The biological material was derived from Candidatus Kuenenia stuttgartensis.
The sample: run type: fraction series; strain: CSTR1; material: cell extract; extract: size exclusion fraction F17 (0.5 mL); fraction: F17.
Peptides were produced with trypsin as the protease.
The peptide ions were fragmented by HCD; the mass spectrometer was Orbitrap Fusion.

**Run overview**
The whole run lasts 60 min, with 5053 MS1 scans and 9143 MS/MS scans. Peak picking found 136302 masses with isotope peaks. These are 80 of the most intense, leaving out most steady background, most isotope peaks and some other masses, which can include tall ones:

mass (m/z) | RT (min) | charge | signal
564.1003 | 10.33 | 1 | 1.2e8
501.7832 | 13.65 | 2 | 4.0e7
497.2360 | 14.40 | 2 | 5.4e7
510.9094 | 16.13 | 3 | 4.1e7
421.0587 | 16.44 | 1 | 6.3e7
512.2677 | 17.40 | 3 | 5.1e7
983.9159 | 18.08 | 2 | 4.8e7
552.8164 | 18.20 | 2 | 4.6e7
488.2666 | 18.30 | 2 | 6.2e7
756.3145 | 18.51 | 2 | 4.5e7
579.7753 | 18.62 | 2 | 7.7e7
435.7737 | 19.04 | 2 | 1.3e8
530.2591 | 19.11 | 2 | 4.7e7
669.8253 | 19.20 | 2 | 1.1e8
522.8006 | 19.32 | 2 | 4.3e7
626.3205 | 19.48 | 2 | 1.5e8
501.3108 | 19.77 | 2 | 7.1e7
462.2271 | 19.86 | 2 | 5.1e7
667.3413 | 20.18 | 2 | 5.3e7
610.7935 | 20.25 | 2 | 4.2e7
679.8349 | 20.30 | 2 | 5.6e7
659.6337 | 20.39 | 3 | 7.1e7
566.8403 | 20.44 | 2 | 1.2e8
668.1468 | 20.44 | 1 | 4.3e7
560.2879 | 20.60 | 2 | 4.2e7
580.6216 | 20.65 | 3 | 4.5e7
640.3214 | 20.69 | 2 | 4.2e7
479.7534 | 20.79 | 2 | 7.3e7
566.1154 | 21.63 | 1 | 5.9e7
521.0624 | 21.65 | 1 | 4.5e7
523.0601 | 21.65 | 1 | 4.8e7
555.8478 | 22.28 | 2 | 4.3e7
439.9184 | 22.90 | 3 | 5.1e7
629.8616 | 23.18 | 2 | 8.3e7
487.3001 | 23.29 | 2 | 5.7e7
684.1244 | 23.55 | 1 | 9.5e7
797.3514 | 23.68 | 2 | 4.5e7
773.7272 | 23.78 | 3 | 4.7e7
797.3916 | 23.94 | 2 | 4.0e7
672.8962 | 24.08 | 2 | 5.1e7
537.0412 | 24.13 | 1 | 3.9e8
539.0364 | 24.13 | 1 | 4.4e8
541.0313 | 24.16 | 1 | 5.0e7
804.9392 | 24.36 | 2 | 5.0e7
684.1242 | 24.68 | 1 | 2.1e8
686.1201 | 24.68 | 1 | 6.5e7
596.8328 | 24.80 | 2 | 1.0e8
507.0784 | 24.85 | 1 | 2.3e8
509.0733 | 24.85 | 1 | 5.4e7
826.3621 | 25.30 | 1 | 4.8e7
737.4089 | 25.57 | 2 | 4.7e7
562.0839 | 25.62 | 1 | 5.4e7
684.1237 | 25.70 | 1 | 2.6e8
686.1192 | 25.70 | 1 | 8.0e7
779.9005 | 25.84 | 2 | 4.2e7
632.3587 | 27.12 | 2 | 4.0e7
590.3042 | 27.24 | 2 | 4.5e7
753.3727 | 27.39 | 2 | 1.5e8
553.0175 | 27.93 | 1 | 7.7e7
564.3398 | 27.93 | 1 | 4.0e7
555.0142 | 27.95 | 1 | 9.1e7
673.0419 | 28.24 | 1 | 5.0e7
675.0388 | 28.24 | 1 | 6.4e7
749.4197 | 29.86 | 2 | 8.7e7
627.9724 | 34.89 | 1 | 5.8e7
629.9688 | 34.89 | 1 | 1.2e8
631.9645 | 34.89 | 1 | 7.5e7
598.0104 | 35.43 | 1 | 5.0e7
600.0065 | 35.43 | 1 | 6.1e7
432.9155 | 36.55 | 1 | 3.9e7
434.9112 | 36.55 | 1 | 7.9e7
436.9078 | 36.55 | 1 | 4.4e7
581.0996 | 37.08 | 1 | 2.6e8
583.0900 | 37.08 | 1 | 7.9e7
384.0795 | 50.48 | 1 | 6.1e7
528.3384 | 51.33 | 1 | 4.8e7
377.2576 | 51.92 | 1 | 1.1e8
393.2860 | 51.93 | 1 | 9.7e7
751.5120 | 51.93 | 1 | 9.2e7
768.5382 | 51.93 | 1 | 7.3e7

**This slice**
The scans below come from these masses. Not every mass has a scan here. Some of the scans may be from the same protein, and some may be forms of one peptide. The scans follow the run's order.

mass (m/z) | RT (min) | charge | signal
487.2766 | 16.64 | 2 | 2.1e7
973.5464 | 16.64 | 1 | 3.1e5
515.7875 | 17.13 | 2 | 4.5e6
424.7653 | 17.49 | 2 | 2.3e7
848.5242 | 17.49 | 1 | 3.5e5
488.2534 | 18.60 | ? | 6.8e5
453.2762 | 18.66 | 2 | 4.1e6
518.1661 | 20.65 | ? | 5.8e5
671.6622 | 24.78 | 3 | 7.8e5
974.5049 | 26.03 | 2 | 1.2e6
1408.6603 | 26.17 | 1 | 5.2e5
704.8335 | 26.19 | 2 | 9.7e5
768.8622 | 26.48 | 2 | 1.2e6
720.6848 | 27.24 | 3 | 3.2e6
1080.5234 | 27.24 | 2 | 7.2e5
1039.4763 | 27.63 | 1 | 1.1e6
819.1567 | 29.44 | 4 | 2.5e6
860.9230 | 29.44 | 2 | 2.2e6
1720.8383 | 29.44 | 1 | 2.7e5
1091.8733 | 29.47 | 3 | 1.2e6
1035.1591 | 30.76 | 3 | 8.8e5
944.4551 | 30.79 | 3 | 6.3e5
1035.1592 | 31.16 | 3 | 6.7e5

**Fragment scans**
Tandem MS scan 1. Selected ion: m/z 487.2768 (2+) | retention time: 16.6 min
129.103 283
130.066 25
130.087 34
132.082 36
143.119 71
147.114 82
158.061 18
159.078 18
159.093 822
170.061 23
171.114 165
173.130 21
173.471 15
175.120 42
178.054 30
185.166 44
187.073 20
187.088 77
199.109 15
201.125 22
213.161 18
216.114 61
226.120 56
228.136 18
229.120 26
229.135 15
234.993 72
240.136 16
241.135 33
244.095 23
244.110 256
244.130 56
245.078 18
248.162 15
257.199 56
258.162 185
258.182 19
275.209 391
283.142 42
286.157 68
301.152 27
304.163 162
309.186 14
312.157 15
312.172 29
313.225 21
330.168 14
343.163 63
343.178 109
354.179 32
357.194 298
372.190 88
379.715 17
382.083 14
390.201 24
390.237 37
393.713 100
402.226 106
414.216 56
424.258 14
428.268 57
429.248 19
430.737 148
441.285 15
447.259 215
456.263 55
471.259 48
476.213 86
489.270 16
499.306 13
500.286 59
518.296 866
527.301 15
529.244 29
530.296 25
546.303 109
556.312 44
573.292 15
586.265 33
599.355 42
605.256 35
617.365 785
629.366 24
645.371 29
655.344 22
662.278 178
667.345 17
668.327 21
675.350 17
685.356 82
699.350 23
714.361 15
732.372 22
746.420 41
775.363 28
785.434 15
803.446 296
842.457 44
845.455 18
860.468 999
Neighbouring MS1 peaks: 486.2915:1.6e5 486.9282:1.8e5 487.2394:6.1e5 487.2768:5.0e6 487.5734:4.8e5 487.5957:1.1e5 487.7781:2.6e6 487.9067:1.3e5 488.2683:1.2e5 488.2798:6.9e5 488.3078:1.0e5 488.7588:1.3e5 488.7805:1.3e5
Top candidate: IGWVAGDKK - 99%
Annotated peaks:
ion	m/z
y1-H2O	129.103
y1-NH3	130.087
a2	143.119
y1	147.114
imm(W)	159.093
b2	171.114
int GW-CO	216.114
int VAG	228.136
int AGD	244.095
int GW	244.110
int DK	244.130
y2-H2O	257.199
int WV-CO	258.162
y2-NH3	258.182
y2	275.209
int WV	286.157
int GDK	301.152
y6++	309.186
int VAGD	343.163
int GWV	343.178
b3	357.194
int AGDK	372.190
y3	390.237
y7-NH3++	393.713
y7++	402.226
int GWVA	414.216
a4	428.268
y4-H2O	429.248
y8++	430.737
y4	447.259
b4	456.263
a5	499.306
y5-H2O	500.286
y5	518.296
b5	527.301
y6-H2O	599.355
y6	617.365
b7	699.350
y7-H2O	785.434
y7	803.446
y8-H2O	842.457
y8	860.468

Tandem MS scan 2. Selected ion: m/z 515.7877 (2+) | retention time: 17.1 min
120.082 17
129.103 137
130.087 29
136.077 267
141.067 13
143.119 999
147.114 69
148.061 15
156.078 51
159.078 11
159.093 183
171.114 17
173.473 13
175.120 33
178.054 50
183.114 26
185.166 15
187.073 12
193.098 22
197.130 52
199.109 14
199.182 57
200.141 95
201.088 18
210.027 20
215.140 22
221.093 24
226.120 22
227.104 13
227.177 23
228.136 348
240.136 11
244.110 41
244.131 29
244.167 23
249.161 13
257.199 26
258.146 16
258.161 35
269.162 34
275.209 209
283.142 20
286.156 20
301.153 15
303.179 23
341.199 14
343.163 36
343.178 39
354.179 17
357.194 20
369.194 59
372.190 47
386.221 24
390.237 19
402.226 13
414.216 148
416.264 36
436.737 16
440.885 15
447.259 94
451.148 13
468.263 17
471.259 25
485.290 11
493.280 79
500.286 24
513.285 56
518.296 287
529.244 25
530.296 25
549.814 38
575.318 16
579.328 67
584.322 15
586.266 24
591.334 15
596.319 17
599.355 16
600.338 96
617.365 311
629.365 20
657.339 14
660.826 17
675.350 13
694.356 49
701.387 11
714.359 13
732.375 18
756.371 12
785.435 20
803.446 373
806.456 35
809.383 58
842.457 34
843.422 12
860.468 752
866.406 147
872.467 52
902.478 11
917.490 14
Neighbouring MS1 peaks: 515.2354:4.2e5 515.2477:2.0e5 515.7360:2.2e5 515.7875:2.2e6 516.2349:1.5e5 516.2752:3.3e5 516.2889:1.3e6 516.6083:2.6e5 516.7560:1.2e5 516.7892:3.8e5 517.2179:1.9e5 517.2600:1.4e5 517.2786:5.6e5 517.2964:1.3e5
Relative to scan 1, this peptide measures about 57.02 Da heavier. Shared peaks include that scan's y2, y3, y4, y5, y6, y7, y7++ and y8. Shifted by that mass: scan 1's b2 to 228.136, b3 to 414.216, b4 to 513.285, b5 to 584.322, b7 to 756.371.
Top candidate: [Carbamidomethyl]-IGWVAGDKK - 85%
Annotated peaks:
ion	m/z
y1-H2O	129.103
y1-NH3	130.087
a1	143.119
y1	147.114
imm(W)	159.093
b1	171.114
a2	200.141
b2	228.136
int GW	244.110
int DK	244.131
y2-H2O	257.199
int WV-CO	258.161
y2	275.209
int WV	286.156
int GDK	301.153
int VAGD	343.163
int GWV	343.178
int WVA	357.194
int AGDK	372.190
a3	386.221
y3	390.237
y7++	402.226
b3	414.216
y4	447.259
a4	485.290
y5-H2O	500.286
b4	513.285
y5	518.296
b5	584.322
y6-H2O	599.355
y6-NH3	600.338
y6	617.365
b7	756.371
y7-H2O	785.435
y7	803.446
y8-H2O	842.457
y8	860.468

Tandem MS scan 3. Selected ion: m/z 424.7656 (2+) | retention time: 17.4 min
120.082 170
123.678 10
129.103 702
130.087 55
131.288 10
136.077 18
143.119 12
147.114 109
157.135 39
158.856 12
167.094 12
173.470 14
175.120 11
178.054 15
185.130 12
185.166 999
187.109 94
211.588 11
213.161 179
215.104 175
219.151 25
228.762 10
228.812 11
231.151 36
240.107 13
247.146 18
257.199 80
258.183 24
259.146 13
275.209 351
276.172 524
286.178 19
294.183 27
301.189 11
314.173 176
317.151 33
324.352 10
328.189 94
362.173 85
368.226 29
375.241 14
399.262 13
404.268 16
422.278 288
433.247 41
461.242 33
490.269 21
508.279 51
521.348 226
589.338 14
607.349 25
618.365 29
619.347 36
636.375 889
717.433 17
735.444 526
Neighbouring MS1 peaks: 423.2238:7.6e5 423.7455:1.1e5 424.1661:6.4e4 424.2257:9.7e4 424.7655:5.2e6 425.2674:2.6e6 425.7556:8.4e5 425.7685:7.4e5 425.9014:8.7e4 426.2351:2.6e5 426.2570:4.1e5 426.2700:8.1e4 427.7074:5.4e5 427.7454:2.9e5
Top candidate: IVDVFKK - 99%
Annotated peaks:
ion	m/z
imm(F)	120.082
y1-H2O	129.103
y1-NH3	130.087
y1	147.114
a2	185.166
int VD-CO	187.109
b2	213.161
int VD	215.104
int VF-CO	219.151
int VF	247.146
y2-H2O	257.199
y2-NH3	258.183
y2	275.209
int FK	276.172
int VDV	314.173
b3	328.189
int DVF	362.173
y6++	368.226
int VFK	375.241
y3-H2O	404.268
y3	422.278
int VDVF	461.242
int DVFK	490.269
y4	521.348
y5-H2O	618.365
y5-NH3	619.347
y5	636.375
y6-H2O	717.433
y6	735.444

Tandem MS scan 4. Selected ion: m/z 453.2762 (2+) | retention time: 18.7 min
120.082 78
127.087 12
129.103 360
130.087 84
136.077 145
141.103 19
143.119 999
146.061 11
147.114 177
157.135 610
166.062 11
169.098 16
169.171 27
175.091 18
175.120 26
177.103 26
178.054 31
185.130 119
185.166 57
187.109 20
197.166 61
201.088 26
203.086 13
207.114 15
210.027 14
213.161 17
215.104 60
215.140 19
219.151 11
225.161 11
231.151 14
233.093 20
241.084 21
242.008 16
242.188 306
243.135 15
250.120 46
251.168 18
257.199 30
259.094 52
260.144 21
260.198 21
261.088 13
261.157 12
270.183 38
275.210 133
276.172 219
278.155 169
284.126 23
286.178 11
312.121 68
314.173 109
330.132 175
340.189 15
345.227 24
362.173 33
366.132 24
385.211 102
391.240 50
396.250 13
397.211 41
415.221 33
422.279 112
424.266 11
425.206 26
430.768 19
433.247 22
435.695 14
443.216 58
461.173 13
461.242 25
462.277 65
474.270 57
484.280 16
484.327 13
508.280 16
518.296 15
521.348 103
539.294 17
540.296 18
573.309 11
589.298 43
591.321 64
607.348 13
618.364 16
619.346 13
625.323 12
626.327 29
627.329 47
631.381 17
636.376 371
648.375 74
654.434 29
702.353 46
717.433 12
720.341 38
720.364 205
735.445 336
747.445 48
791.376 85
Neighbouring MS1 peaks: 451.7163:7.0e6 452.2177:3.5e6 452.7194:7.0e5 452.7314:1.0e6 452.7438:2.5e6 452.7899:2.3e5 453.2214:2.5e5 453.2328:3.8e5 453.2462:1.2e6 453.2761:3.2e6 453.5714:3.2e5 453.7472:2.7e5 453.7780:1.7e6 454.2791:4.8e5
Against scan 3, this peptide measures about 57.02 Da heavier. Shared peaks include scan 3's y1, y2, y3, y4, y5 and y6. Moved by the same mass: scan 3's b2 to 270.183, b3 to 385.211.
Top candidate: [Carbamidomethyl]-IVDVFKK - 85%
Annotated peaks:
ion	m/z
imm(F)	120.082
y1-H2O	129.103
y1-NH3	130.087
a1	143.119
y1	147.114
int VD-CO	187.109
int VD	215.104
a2	242.188
y2-H2O	257.199
b2	270.183
y2	275.210
int FK	276.172
int VDV	314.173
int DVF	362.173
b3	385.211
y3	422.279
int VDVF	461.242
b4	484.280
y4	521.348
y5-H2O	618.364
y5-NH3	619.346
y5	636.376
y6-H2O	717.433
y6	735.445

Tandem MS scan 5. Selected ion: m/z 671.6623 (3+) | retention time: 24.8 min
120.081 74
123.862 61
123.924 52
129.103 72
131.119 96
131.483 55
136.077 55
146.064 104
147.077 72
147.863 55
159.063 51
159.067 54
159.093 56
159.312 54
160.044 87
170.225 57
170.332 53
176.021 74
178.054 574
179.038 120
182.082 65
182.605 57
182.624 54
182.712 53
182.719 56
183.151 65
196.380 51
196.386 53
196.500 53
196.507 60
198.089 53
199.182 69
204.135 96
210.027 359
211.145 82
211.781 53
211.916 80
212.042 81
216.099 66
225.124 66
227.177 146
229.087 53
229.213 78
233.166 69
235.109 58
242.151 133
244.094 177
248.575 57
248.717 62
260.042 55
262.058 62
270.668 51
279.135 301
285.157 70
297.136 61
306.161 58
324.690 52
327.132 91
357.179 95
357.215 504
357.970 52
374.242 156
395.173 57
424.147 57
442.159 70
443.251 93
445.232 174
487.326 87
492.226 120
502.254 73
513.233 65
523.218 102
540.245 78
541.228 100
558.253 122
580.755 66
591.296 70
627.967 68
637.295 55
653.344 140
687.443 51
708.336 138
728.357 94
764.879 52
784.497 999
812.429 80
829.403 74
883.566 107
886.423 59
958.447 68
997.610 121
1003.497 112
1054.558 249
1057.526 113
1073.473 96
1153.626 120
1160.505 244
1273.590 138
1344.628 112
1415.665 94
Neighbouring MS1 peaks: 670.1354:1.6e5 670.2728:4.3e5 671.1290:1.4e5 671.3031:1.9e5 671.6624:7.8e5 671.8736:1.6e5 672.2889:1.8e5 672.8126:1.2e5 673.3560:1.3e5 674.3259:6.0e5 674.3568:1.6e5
Top candidate: IQDGAIAALSDETHVGEMR - 99%
Annotated peaks:
ion	m/z
b2-NH3	225.124
b2	242.151
y2	306.161
b3	357.179
y4	492.226
y10++	580.755
y5	591.296
y11++	637.295
y13++	708.336
y6	728.357
y14++	764.879
y7	829.403
y17++	886.423
y8	958.447
y9	1073.473
y10	1160.505
y11	1273.590
y12	1344.628
y13	1415.665

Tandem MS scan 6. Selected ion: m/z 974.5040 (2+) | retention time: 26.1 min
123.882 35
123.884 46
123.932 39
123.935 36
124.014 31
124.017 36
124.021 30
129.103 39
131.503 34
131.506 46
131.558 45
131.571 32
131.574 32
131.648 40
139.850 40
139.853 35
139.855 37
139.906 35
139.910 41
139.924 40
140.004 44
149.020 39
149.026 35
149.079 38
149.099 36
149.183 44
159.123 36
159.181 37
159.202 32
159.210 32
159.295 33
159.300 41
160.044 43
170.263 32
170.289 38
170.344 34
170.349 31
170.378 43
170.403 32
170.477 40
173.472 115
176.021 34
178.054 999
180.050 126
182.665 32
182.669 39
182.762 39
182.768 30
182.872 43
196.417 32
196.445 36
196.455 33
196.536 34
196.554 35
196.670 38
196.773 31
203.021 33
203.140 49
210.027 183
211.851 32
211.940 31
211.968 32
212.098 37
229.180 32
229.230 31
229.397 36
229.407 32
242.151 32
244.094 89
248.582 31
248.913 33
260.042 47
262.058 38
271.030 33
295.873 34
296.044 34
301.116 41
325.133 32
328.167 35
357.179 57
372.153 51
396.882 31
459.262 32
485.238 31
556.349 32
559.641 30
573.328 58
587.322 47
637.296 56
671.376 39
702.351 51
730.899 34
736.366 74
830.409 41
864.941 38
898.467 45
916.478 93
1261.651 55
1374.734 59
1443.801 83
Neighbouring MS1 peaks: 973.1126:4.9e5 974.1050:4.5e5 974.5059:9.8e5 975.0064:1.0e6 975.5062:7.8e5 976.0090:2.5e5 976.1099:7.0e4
Top candidate: VKTNIDSGTPTFIQDGAIA - 85%
Annotated peaks:
ion	m/z
y2	203.140
b5	556.349
b6	671.376
b9-H2O	898.467
b9	916.478
b12	1261.651
b13	1374.734

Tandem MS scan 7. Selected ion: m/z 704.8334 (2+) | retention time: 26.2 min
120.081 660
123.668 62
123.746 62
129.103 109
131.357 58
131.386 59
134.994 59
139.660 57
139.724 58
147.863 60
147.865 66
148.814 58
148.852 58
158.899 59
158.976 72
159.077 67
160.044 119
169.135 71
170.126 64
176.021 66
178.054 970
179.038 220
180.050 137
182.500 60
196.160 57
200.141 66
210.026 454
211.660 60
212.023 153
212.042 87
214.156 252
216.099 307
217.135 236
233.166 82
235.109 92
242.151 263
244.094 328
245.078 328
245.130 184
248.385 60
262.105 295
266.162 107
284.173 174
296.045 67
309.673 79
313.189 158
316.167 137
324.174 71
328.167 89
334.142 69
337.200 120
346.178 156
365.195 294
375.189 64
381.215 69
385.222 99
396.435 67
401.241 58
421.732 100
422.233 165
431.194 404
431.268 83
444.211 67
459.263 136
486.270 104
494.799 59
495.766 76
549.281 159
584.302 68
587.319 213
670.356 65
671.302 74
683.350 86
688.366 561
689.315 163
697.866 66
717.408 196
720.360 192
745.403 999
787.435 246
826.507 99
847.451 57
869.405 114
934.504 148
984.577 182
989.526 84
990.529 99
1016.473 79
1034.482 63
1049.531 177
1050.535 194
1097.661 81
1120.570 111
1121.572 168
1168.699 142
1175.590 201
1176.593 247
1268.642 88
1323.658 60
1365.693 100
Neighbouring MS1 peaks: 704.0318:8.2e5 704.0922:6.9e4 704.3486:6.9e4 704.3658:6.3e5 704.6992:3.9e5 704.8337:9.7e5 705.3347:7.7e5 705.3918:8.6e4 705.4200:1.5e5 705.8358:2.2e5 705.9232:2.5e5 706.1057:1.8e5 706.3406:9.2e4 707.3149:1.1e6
Top candidate: TNIDSGTPTFIQD - 85%
Annotated peaks:
ion	m/z
imm(F)	120.081
b2	216.099
y2-H2O	244.094
y2-NH3	245.078
y2	262.105
y3	375.189
b4	444.211
b7-H2O	671.302
b7	689.315
y6	720.360
b9-H2O	869.405
b10-H2O	1016.473
b10	1034.482

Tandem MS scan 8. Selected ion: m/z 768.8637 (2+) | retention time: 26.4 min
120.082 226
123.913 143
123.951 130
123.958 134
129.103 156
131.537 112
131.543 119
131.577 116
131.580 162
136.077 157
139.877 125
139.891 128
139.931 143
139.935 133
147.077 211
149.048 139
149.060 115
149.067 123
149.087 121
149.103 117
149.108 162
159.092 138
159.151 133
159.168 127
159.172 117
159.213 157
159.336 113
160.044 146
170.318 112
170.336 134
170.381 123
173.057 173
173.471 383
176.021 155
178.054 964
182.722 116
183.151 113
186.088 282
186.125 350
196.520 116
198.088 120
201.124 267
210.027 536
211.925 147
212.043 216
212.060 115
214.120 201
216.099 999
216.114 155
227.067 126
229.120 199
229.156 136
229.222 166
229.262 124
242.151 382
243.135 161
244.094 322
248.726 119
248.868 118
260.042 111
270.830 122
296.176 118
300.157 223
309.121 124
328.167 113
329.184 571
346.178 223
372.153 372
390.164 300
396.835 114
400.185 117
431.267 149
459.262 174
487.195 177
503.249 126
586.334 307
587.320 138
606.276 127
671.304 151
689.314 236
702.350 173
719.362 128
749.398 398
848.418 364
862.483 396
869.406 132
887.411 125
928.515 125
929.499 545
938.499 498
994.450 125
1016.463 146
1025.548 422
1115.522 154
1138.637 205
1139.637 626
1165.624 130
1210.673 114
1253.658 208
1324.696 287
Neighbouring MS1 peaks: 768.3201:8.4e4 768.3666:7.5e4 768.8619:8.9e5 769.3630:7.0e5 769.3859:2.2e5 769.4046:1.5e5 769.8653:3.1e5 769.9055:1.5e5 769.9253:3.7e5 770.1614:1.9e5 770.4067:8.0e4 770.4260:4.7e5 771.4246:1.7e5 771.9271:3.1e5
Compared with scan 7, the neutral mass is about 128.06 Da heavier. Shared peaks include that scan's b2 and b7. Shifted by that mass: scan 7's y2 to 390.164 (y4 here), y3 to 503.249 (y5 here), y6 to 848.418 (y8 here).
Top candidate: TNIDSGTPTFIQDGA - 99%
Annotated peaks:
ion	m/z
imm(F)	120.082
y2	147.077
b2-H2O	198.088
b2	216.099
y3-H2O	244.094
int TPT	300.157
int PTF-H2O	328.167
b3	329.184
int PTF	346.178
y4-H2O	372.153
y4	390.164
int PTFI	459.262
y5	503.249
int PTFIQ	587.320
b7-H2O	671.304
b7	689.314
int PTFIQD	702.350
y8	848.418
b9-H2O	869.406
b9	887.411

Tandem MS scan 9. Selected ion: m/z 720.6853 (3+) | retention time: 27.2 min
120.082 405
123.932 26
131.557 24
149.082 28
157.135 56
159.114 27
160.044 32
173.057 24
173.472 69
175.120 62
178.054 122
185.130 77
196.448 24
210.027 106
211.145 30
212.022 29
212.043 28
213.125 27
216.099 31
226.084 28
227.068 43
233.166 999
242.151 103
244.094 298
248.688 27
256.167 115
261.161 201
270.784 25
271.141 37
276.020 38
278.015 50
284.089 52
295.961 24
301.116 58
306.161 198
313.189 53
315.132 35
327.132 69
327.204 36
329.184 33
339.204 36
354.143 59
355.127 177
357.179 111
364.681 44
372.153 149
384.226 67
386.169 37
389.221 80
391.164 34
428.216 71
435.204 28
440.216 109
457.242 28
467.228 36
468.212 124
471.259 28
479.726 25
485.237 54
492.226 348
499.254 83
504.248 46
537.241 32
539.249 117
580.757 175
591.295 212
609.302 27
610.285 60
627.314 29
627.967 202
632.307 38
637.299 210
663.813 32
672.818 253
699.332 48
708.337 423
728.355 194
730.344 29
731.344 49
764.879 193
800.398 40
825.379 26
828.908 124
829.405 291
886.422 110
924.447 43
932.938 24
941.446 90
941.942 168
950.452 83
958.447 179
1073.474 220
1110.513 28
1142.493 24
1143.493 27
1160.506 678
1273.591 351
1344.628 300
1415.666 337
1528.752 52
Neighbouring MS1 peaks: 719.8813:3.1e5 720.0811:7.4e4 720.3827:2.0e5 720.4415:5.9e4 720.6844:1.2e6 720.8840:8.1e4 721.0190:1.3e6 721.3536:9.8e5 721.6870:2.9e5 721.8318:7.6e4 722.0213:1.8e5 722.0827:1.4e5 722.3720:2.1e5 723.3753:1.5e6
Against scan 5, the neutral mass is about 147.07 Da heavier. Recurring here: that scan's y10++, y11, y11++, y12, y13, y13++, y14++ and y17++. Moved by the same mass: that scan's b2 to 389.221 (b3 here), b3 to 504.248 (b4 here).
Top candidate: FIQDGAIAALSDETHVGEMR - 99%
Annotated peaks:
ion	m/z
imm(F)	120.082
int AI-CO	157.135
int DG	173.057
y1	175.120
int AI	185.130
int QD-CO	216.099
a2	233.166
int IQ	242.151
int QD	244.094
int AIA	256.167
b2	261.161
int QDG	301.116
y2	306.161
int GAIA	313.189
int AIAA	327.204
int IQD	357.179
y6++	364.681
int QDGA	372.153
b3	389.221
y3	435.204
int ETHV	467.228
y8++	479.726
y4	492.226
b4	504.248
y9++	537.241
y10++	580.757
y5	591.295
b6	632.307
y11++	637.299
y12-H2O++	663.813
y12++	672.818
y13-H2O++	699.332
y13++	708.337
y6	728.355
y14++	764.879
y15++	800.398
y16++	828.908
y7	829.405
y17++	886.422
y18-H2O++	941.446
y18-NH3++	941.942
y18++	950.452
y8	958.447
y9	1073.474
y10-H2O	1142.493
y10-H2O isotope	1143.493
y10	1160.506
y11	1273.591
y12	1344.628
y13	1415.666
y14	1528.752

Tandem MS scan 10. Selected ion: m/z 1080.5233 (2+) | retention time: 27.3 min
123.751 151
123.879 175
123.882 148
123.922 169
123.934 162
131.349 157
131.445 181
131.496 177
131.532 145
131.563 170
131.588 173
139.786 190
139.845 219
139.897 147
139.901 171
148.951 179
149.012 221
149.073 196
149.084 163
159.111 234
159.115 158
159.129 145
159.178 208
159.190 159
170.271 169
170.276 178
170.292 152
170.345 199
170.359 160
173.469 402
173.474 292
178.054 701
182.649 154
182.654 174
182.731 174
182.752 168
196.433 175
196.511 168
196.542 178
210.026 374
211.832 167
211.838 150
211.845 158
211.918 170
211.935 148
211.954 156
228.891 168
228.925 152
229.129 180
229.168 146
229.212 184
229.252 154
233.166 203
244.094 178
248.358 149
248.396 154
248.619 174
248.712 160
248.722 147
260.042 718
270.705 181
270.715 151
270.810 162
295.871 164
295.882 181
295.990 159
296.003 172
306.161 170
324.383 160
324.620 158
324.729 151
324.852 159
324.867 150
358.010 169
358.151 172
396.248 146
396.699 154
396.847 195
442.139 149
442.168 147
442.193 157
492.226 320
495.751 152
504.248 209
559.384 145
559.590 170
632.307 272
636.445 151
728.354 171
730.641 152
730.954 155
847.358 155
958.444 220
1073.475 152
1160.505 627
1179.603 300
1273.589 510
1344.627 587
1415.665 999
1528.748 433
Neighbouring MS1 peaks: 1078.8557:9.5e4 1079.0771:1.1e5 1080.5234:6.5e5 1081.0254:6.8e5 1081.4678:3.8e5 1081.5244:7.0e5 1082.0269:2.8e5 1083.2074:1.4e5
The same neutral mass as scan 9, in a different charge state and at about the same time. The peaks in common include scan 9's y6, y8, y9, y10, y11, y12, y13 and y14.
Top candidate: FIQDGAIAALSDETHVGEMR - 99%
Annotated peaks:
ion	m/z
a2	233.166
int DGA	244.094
y2	306.161
y4	492.226
b4	504.248
b6	632.307
y6	728.354
y8	958.444
y9	1073.475
y10	1160.505
y11	1273.589
y12	1344.627
y13	1415.665
y14	1528.748

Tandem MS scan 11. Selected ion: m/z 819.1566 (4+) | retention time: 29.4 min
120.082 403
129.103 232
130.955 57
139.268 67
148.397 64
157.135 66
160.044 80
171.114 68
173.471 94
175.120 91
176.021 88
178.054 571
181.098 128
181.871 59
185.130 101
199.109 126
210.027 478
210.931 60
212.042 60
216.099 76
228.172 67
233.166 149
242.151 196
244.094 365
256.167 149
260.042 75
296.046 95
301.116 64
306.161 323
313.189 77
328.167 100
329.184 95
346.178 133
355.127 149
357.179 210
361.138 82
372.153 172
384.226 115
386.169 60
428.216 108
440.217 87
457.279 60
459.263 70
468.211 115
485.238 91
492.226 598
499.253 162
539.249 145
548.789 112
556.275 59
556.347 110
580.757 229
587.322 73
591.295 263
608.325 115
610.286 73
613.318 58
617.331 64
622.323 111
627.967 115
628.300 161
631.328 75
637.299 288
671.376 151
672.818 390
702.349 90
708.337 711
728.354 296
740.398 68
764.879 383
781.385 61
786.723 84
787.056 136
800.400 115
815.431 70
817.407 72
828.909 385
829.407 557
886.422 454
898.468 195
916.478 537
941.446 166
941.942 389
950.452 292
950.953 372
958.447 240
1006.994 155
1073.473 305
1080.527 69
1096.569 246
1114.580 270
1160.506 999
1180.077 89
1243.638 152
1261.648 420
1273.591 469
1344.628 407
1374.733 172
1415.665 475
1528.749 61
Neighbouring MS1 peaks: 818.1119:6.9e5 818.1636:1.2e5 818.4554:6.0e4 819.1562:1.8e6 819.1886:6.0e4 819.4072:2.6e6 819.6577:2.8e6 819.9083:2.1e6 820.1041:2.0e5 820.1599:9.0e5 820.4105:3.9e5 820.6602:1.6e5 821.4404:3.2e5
Against scan 9, the neutral mass is about 1113.56 Da heavier. The peaks in common include scan 9's y13, y13++, y14, y14++, y15++, y16++, y17++ and y18++. Moved by the same mass: scan 9's b2 to 1374.733 (b13 here).
Top candidate: VKTNIDSGTPTFIQDGAIAALSDETHVGEMR - 99%
Annotated peaks:
ion	m/z
imm(F)	120.082
int AI-CO	157.135
int TP-CO	171.114
y1	175.120
int TP-H2O	181.098
int AI	185.130
int TP	199.109
int TN	216.099
b2	228.172
int IQ	242.151
int QD	244.094
int AIA	256.167
int QDG	301.116
y2	306.161
int GAIA	313.189
int PTF-H2O	328.167
int TNI	329.184
int PTF	346.178
int IQD	357.179
int DSGT	361.138
int QDGA	372.153
int KTNI	457.279
int PTFI	459.263
y4	492.226
b11-H2O++	548.789
b5	556.347
y10++	580.757
int PTFIQ	587.322
y5	591.295
b12-H2O++	622.323
y11-H2O++	628.300
b12++	631.328
y11++	637.299
b6	671.376
y12++	672.818
int PTFIQD	702.349
y13++	708.337
y6	728.354
b7-H2O	740.398
y14++	764.879
y22+++	786.723
y22+++ isotope	787.056
y15++	800.400
b8	815.431
y16++	828.909
y7	829.407
y17++	886.422
b9-H2O	898.468
b9	916.478
y18-H2O++	941.446
y18-NH3++	941.942
y18++	950.452
y18++ isotope	950.953
y8	958.447
y19++	1006.994
y9	1073.473
y20++	1080.527
b11-H2O	1096.569
b11	1114.580
y10	1160.506
b12-H2O	1243.638
b12	1261.648
y11	1273.591
y12	1344.628
b13	1374.733
y13	1415.665
y14	1528.749

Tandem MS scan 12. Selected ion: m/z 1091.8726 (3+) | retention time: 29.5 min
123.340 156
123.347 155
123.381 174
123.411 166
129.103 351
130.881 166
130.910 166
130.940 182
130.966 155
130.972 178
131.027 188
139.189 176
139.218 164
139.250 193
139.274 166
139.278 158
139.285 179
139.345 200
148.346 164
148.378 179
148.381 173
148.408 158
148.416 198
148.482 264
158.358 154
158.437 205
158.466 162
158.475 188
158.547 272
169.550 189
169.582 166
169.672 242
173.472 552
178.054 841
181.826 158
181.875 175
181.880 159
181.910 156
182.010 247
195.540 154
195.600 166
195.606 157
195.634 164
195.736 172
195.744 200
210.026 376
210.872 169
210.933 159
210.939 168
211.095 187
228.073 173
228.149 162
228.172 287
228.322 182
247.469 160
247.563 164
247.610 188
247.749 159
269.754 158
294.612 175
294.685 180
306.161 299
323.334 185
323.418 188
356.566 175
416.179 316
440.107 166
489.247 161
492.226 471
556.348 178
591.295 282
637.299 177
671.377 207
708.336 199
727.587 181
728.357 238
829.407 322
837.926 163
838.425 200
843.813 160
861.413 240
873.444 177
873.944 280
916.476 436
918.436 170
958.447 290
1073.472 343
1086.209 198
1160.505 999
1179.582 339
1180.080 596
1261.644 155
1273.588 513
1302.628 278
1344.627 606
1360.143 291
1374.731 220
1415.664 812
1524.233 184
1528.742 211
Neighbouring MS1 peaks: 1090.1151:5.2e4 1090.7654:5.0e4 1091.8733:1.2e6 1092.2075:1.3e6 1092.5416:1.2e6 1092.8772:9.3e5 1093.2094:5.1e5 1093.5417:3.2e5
Same neutral mass as scan 11, at another charge and at about the same time. The peaks in common include that scan's y9, y10, y11, y11++, y12, y13, y13++ and y14.
Top candidate: VKTNIDSGTPTFIQDGAIAALSDETHVGEMR - 99%
Annotated peaks:
ion	m/z
b2	228.172
y2	306.161
y4	492.226
b5	556.348
y5	591.295
y11++	637.299
b6	671.377
y13++	708.336
y6	728.357
y7	829.407
b16++	837.926
b16++ isotope	838.425
b17++	873.444
b17++ isotope	873.944
b9	916.476
y8	958.447
y9	1073.472
parent-NH3+++	1086.209
y10	1160.505
y22++	1179.582
y22++ isotope	1180.080
b12	1261.644
y11	1273.588
y12	1344.627
b13	1374.731
y13	1415.664
y14	1528.742

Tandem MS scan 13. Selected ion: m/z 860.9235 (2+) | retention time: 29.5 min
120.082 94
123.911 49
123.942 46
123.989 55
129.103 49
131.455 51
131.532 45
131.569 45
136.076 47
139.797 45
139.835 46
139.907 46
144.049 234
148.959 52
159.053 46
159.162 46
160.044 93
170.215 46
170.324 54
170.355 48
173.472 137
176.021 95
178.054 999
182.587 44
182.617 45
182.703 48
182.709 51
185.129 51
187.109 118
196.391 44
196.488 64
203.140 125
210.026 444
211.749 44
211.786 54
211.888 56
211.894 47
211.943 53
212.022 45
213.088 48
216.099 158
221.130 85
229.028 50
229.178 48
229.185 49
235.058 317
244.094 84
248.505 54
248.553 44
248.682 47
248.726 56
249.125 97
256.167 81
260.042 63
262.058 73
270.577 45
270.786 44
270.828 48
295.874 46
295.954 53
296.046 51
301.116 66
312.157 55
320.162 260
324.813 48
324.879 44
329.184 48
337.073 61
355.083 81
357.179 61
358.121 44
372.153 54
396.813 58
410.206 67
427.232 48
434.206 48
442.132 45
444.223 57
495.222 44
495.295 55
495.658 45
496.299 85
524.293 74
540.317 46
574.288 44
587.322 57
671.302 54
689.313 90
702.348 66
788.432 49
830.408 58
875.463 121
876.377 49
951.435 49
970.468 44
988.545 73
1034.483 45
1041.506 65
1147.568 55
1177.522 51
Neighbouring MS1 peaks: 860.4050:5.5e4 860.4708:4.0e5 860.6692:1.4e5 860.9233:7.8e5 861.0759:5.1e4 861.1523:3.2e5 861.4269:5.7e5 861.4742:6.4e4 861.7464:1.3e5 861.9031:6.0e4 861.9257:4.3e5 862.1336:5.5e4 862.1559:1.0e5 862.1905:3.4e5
Against scan 8, this peptide measures about 184.12 Da heavier. Recurring here: scan 8's b2, b3 and b7. Shifted by that mass: that scan's y4 to 574.288 (y6 here).
Top candidate: TNIDSGTPTFIQDGAIA - 85%
Annotated peaks:
ion	m/z
imm(F)	120.082
y2-H2O	185.129
y2	203.140
b2	216.099
y3-H2O	256.167
b3-NH3	312.157
b3	329.184
y6	574.288
b7-H2O	671.302
b7	689.313
b10	1034.483
b11	1147.568

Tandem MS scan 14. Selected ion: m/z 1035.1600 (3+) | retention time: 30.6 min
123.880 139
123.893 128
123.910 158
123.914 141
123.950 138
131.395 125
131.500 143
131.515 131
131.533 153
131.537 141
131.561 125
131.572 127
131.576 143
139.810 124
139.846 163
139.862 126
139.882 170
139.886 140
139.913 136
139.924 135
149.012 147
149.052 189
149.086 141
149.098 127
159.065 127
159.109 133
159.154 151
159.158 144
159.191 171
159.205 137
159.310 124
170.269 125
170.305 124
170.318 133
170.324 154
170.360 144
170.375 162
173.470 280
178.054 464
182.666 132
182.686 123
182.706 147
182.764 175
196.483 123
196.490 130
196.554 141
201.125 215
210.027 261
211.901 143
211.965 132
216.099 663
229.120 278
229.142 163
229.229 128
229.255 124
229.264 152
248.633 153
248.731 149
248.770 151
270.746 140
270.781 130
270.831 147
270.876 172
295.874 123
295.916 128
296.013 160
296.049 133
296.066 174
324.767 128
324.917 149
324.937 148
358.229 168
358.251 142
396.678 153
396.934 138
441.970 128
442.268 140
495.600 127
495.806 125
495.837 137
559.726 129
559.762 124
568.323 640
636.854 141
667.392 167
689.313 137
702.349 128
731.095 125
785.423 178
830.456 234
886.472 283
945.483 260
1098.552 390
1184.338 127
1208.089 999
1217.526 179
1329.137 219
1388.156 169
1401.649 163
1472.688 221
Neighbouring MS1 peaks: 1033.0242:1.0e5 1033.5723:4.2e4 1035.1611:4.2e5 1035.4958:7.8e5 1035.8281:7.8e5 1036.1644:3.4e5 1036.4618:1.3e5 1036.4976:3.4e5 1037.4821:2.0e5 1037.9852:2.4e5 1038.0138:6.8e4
Top candidate: TNIDSGTPTFIQDGAIAALSDETH[Carbamidomethyl]VGEMR - 30%
Annotated peaks:
ion	m/z
b2	216.099
b7	689.313
y22++	1208.089
y10	1217.526
y26++	1388.156
y12	1401.649
y13	1472.688

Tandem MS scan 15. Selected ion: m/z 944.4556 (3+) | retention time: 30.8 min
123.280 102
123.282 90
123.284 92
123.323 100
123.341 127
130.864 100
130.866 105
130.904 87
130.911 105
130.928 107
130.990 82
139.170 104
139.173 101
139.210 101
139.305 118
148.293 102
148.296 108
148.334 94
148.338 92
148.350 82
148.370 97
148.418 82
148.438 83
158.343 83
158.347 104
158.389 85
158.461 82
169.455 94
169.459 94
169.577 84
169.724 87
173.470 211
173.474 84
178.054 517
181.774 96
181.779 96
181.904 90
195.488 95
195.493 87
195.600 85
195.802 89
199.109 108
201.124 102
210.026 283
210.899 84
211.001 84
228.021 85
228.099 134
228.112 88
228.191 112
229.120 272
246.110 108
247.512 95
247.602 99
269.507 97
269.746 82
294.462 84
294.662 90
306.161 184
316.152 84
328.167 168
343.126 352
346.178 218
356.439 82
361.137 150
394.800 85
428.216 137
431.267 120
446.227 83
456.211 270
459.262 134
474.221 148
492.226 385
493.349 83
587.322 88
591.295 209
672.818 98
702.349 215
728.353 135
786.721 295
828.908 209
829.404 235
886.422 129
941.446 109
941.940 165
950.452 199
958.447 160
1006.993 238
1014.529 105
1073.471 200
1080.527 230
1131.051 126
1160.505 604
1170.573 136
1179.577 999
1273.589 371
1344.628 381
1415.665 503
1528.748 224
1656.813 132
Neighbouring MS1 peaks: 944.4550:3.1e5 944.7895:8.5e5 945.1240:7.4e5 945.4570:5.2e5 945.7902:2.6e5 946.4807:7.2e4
Relative to scan 12, the neutral mass is about 442.25 Da lighter. Shared peaks include that scan's y8, y9, y10, y11, y12, y13, y14 and y22++. Moved by the same mass: scan 12's b6 to 229.120 (b2 here), b9 to 474.221 (b5 here).
Top candidate: IDSGTPTFIQDGAIAALSDETHVGEMR - 99%
Annotated peaks:
ion	m/z
int TP	199.109
a2	201.124
int SGT-H2O	228.099
b2	229.120
int SGT	246.110
y2	306.161
b3	316.152
int PTF-H2O	328.167
int PTF	346.178
int DSGT	361.137
a5	446.227
b5-H2O	456.211
int PTFI	459.262
b5	474.221
y4	492.226
int PTFIQ	587.322
y5	591.295
y12++	672.818
int PTFIQD	702.349
y6	728.353
y16++	828.908
y7	829.404
y17++	886.422
y18-H2O++	941.446
y18-NH3++	941.940
y18++	950.452
y8	958.447
y19++	1006.993
y9	1073.471
y20++	1080.527
y21++	1131.051
y10	1160.505
b23++	1170.573
y22++	1179.577
y11	1273.589
y12	1344.628
y13	1415.665
y14	1528.748
y16	1656.813

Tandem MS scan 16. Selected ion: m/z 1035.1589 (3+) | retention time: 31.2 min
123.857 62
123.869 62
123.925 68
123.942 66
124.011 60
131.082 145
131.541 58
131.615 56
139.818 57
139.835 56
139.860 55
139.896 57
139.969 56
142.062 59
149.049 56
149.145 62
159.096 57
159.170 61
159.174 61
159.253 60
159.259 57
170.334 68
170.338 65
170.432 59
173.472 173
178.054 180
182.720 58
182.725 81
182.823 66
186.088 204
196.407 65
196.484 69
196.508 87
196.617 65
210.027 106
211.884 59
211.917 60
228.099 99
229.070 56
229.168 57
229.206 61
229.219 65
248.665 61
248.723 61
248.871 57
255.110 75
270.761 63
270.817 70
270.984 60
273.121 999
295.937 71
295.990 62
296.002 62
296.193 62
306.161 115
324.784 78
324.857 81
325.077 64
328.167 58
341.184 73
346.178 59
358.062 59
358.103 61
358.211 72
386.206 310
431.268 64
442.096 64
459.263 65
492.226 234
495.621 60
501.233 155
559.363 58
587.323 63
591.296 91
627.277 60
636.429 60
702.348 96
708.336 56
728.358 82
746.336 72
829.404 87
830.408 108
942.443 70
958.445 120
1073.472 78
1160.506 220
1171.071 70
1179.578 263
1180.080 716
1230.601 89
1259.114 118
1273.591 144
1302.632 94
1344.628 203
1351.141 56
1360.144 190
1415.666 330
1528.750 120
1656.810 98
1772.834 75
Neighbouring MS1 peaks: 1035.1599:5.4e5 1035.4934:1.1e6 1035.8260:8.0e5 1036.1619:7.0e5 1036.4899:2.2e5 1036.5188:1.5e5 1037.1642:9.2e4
Relative to scan 12, the neutral mass is about 170.14 Da lighter. The peaks in common include scan 12's y9, y10, y11, y12, y13, y13++, y14 and y22++. Shifted by that mass: that scan's b5 to 386.206 (b3 here), b6 to 501.233 (b4 here), b9 to 746.336 (b7 here).
Top candidate: [Carbamidomethyl]-TNIDSGTPTFIQDGAIAALSDETHVGEMR - 75%
Annotated peaks:
ion	m/z
a1	131.082
b2-H2O	255.110
b2	273.121
y2	306.161
int PTF-H2O	328.167
int PTF	346.178
a3	358.211
b3	386.206
int PTFI	459.263
y4	492.226
b4	501.233
int PTFIQ	587.323
y5	591.296
b6-H2O	627.277
int PTFIQD	702.348
y13++	708.336
y6	728.358
b7	746.336
y7	829.404
y8	958.445
y9	1073.472
y10	1160.506
y22-NH3++	1171.071
y22++	1179.578
y22++ isotope	1180.080
y11	1273.591
y12	1344.628
y26-NH3++	1351.141
y13	1415.666
y14	1528.750
y16	1656.810

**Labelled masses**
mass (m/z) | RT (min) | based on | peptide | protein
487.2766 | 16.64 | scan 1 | IGWVAGDKK | dapC
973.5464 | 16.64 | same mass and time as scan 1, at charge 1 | IGWVAGDKK | dapC
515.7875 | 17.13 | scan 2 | [Carbamidomethyl]-IGWVAGDKK | dapC
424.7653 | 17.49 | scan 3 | IVDVFKK | dapC
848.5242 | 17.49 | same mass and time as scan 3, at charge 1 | IVDVFKK | dapC
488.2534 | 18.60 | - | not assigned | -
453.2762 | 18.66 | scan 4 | [Carbamidomethyl]-IVDVFKK | dapC
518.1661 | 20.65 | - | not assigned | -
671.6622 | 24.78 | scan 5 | IQDGAIAALSDETHVGEMR | dapC
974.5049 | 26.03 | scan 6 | VKTNIDSGTPTFIQDGAIA | dapC
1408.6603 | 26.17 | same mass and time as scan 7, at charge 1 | TNIDSGTPTFIQD | dapC
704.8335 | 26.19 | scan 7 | TNIDSGTPTFIQD | dapC
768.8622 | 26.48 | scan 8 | TNIDSGTPTFIQDGA | dapC
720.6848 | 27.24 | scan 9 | FIQDGAIAALSDETHVGEMR | dapC
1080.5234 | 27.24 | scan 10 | FIQDGAIAALSDETHVGEMR | dapC
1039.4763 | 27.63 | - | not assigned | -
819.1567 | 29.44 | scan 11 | VKTNIDSGTPTFIQDGAIAALSDETHVGEMR | dapC
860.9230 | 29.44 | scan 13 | TNIDSGTPTFIQDGAIA | dapC
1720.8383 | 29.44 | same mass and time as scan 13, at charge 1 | TNIDSGTPTFIQDGAIA | dapC
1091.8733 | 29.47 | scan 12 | VKTNIDSGTPTFIQDGAIAALSDETHVGEMR | dapC
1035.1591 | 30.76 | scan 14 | TNIDSGTPTFIQDGAIAALSDETH[Carbamidomethyl]VGEMR (only a guess) | dapC, if the peptide is right
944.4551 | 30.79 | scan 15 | IDSGTPTFIQDGAIAALSDETHVGEMR | dapC
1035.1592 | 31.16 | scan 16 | [Carbamidomethyl]-TNIDSGTPTFIQDGAIAALSDETHVGEMR (uncertain) | dapC, if the peptide is right

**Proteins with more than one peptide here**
- Scans 1, 2, 3, 4, 5, 6, 7, 8, 9, 10, 11, 12, 13 and 15: 10 peptides of LL-diaminopimelate aminotransferase (dapC, Q1Q3U7, Kuenenia stuttgartiensis). These scans cover residues 246-292 of its 395 residues. Scans 14 and 16 may belong here too.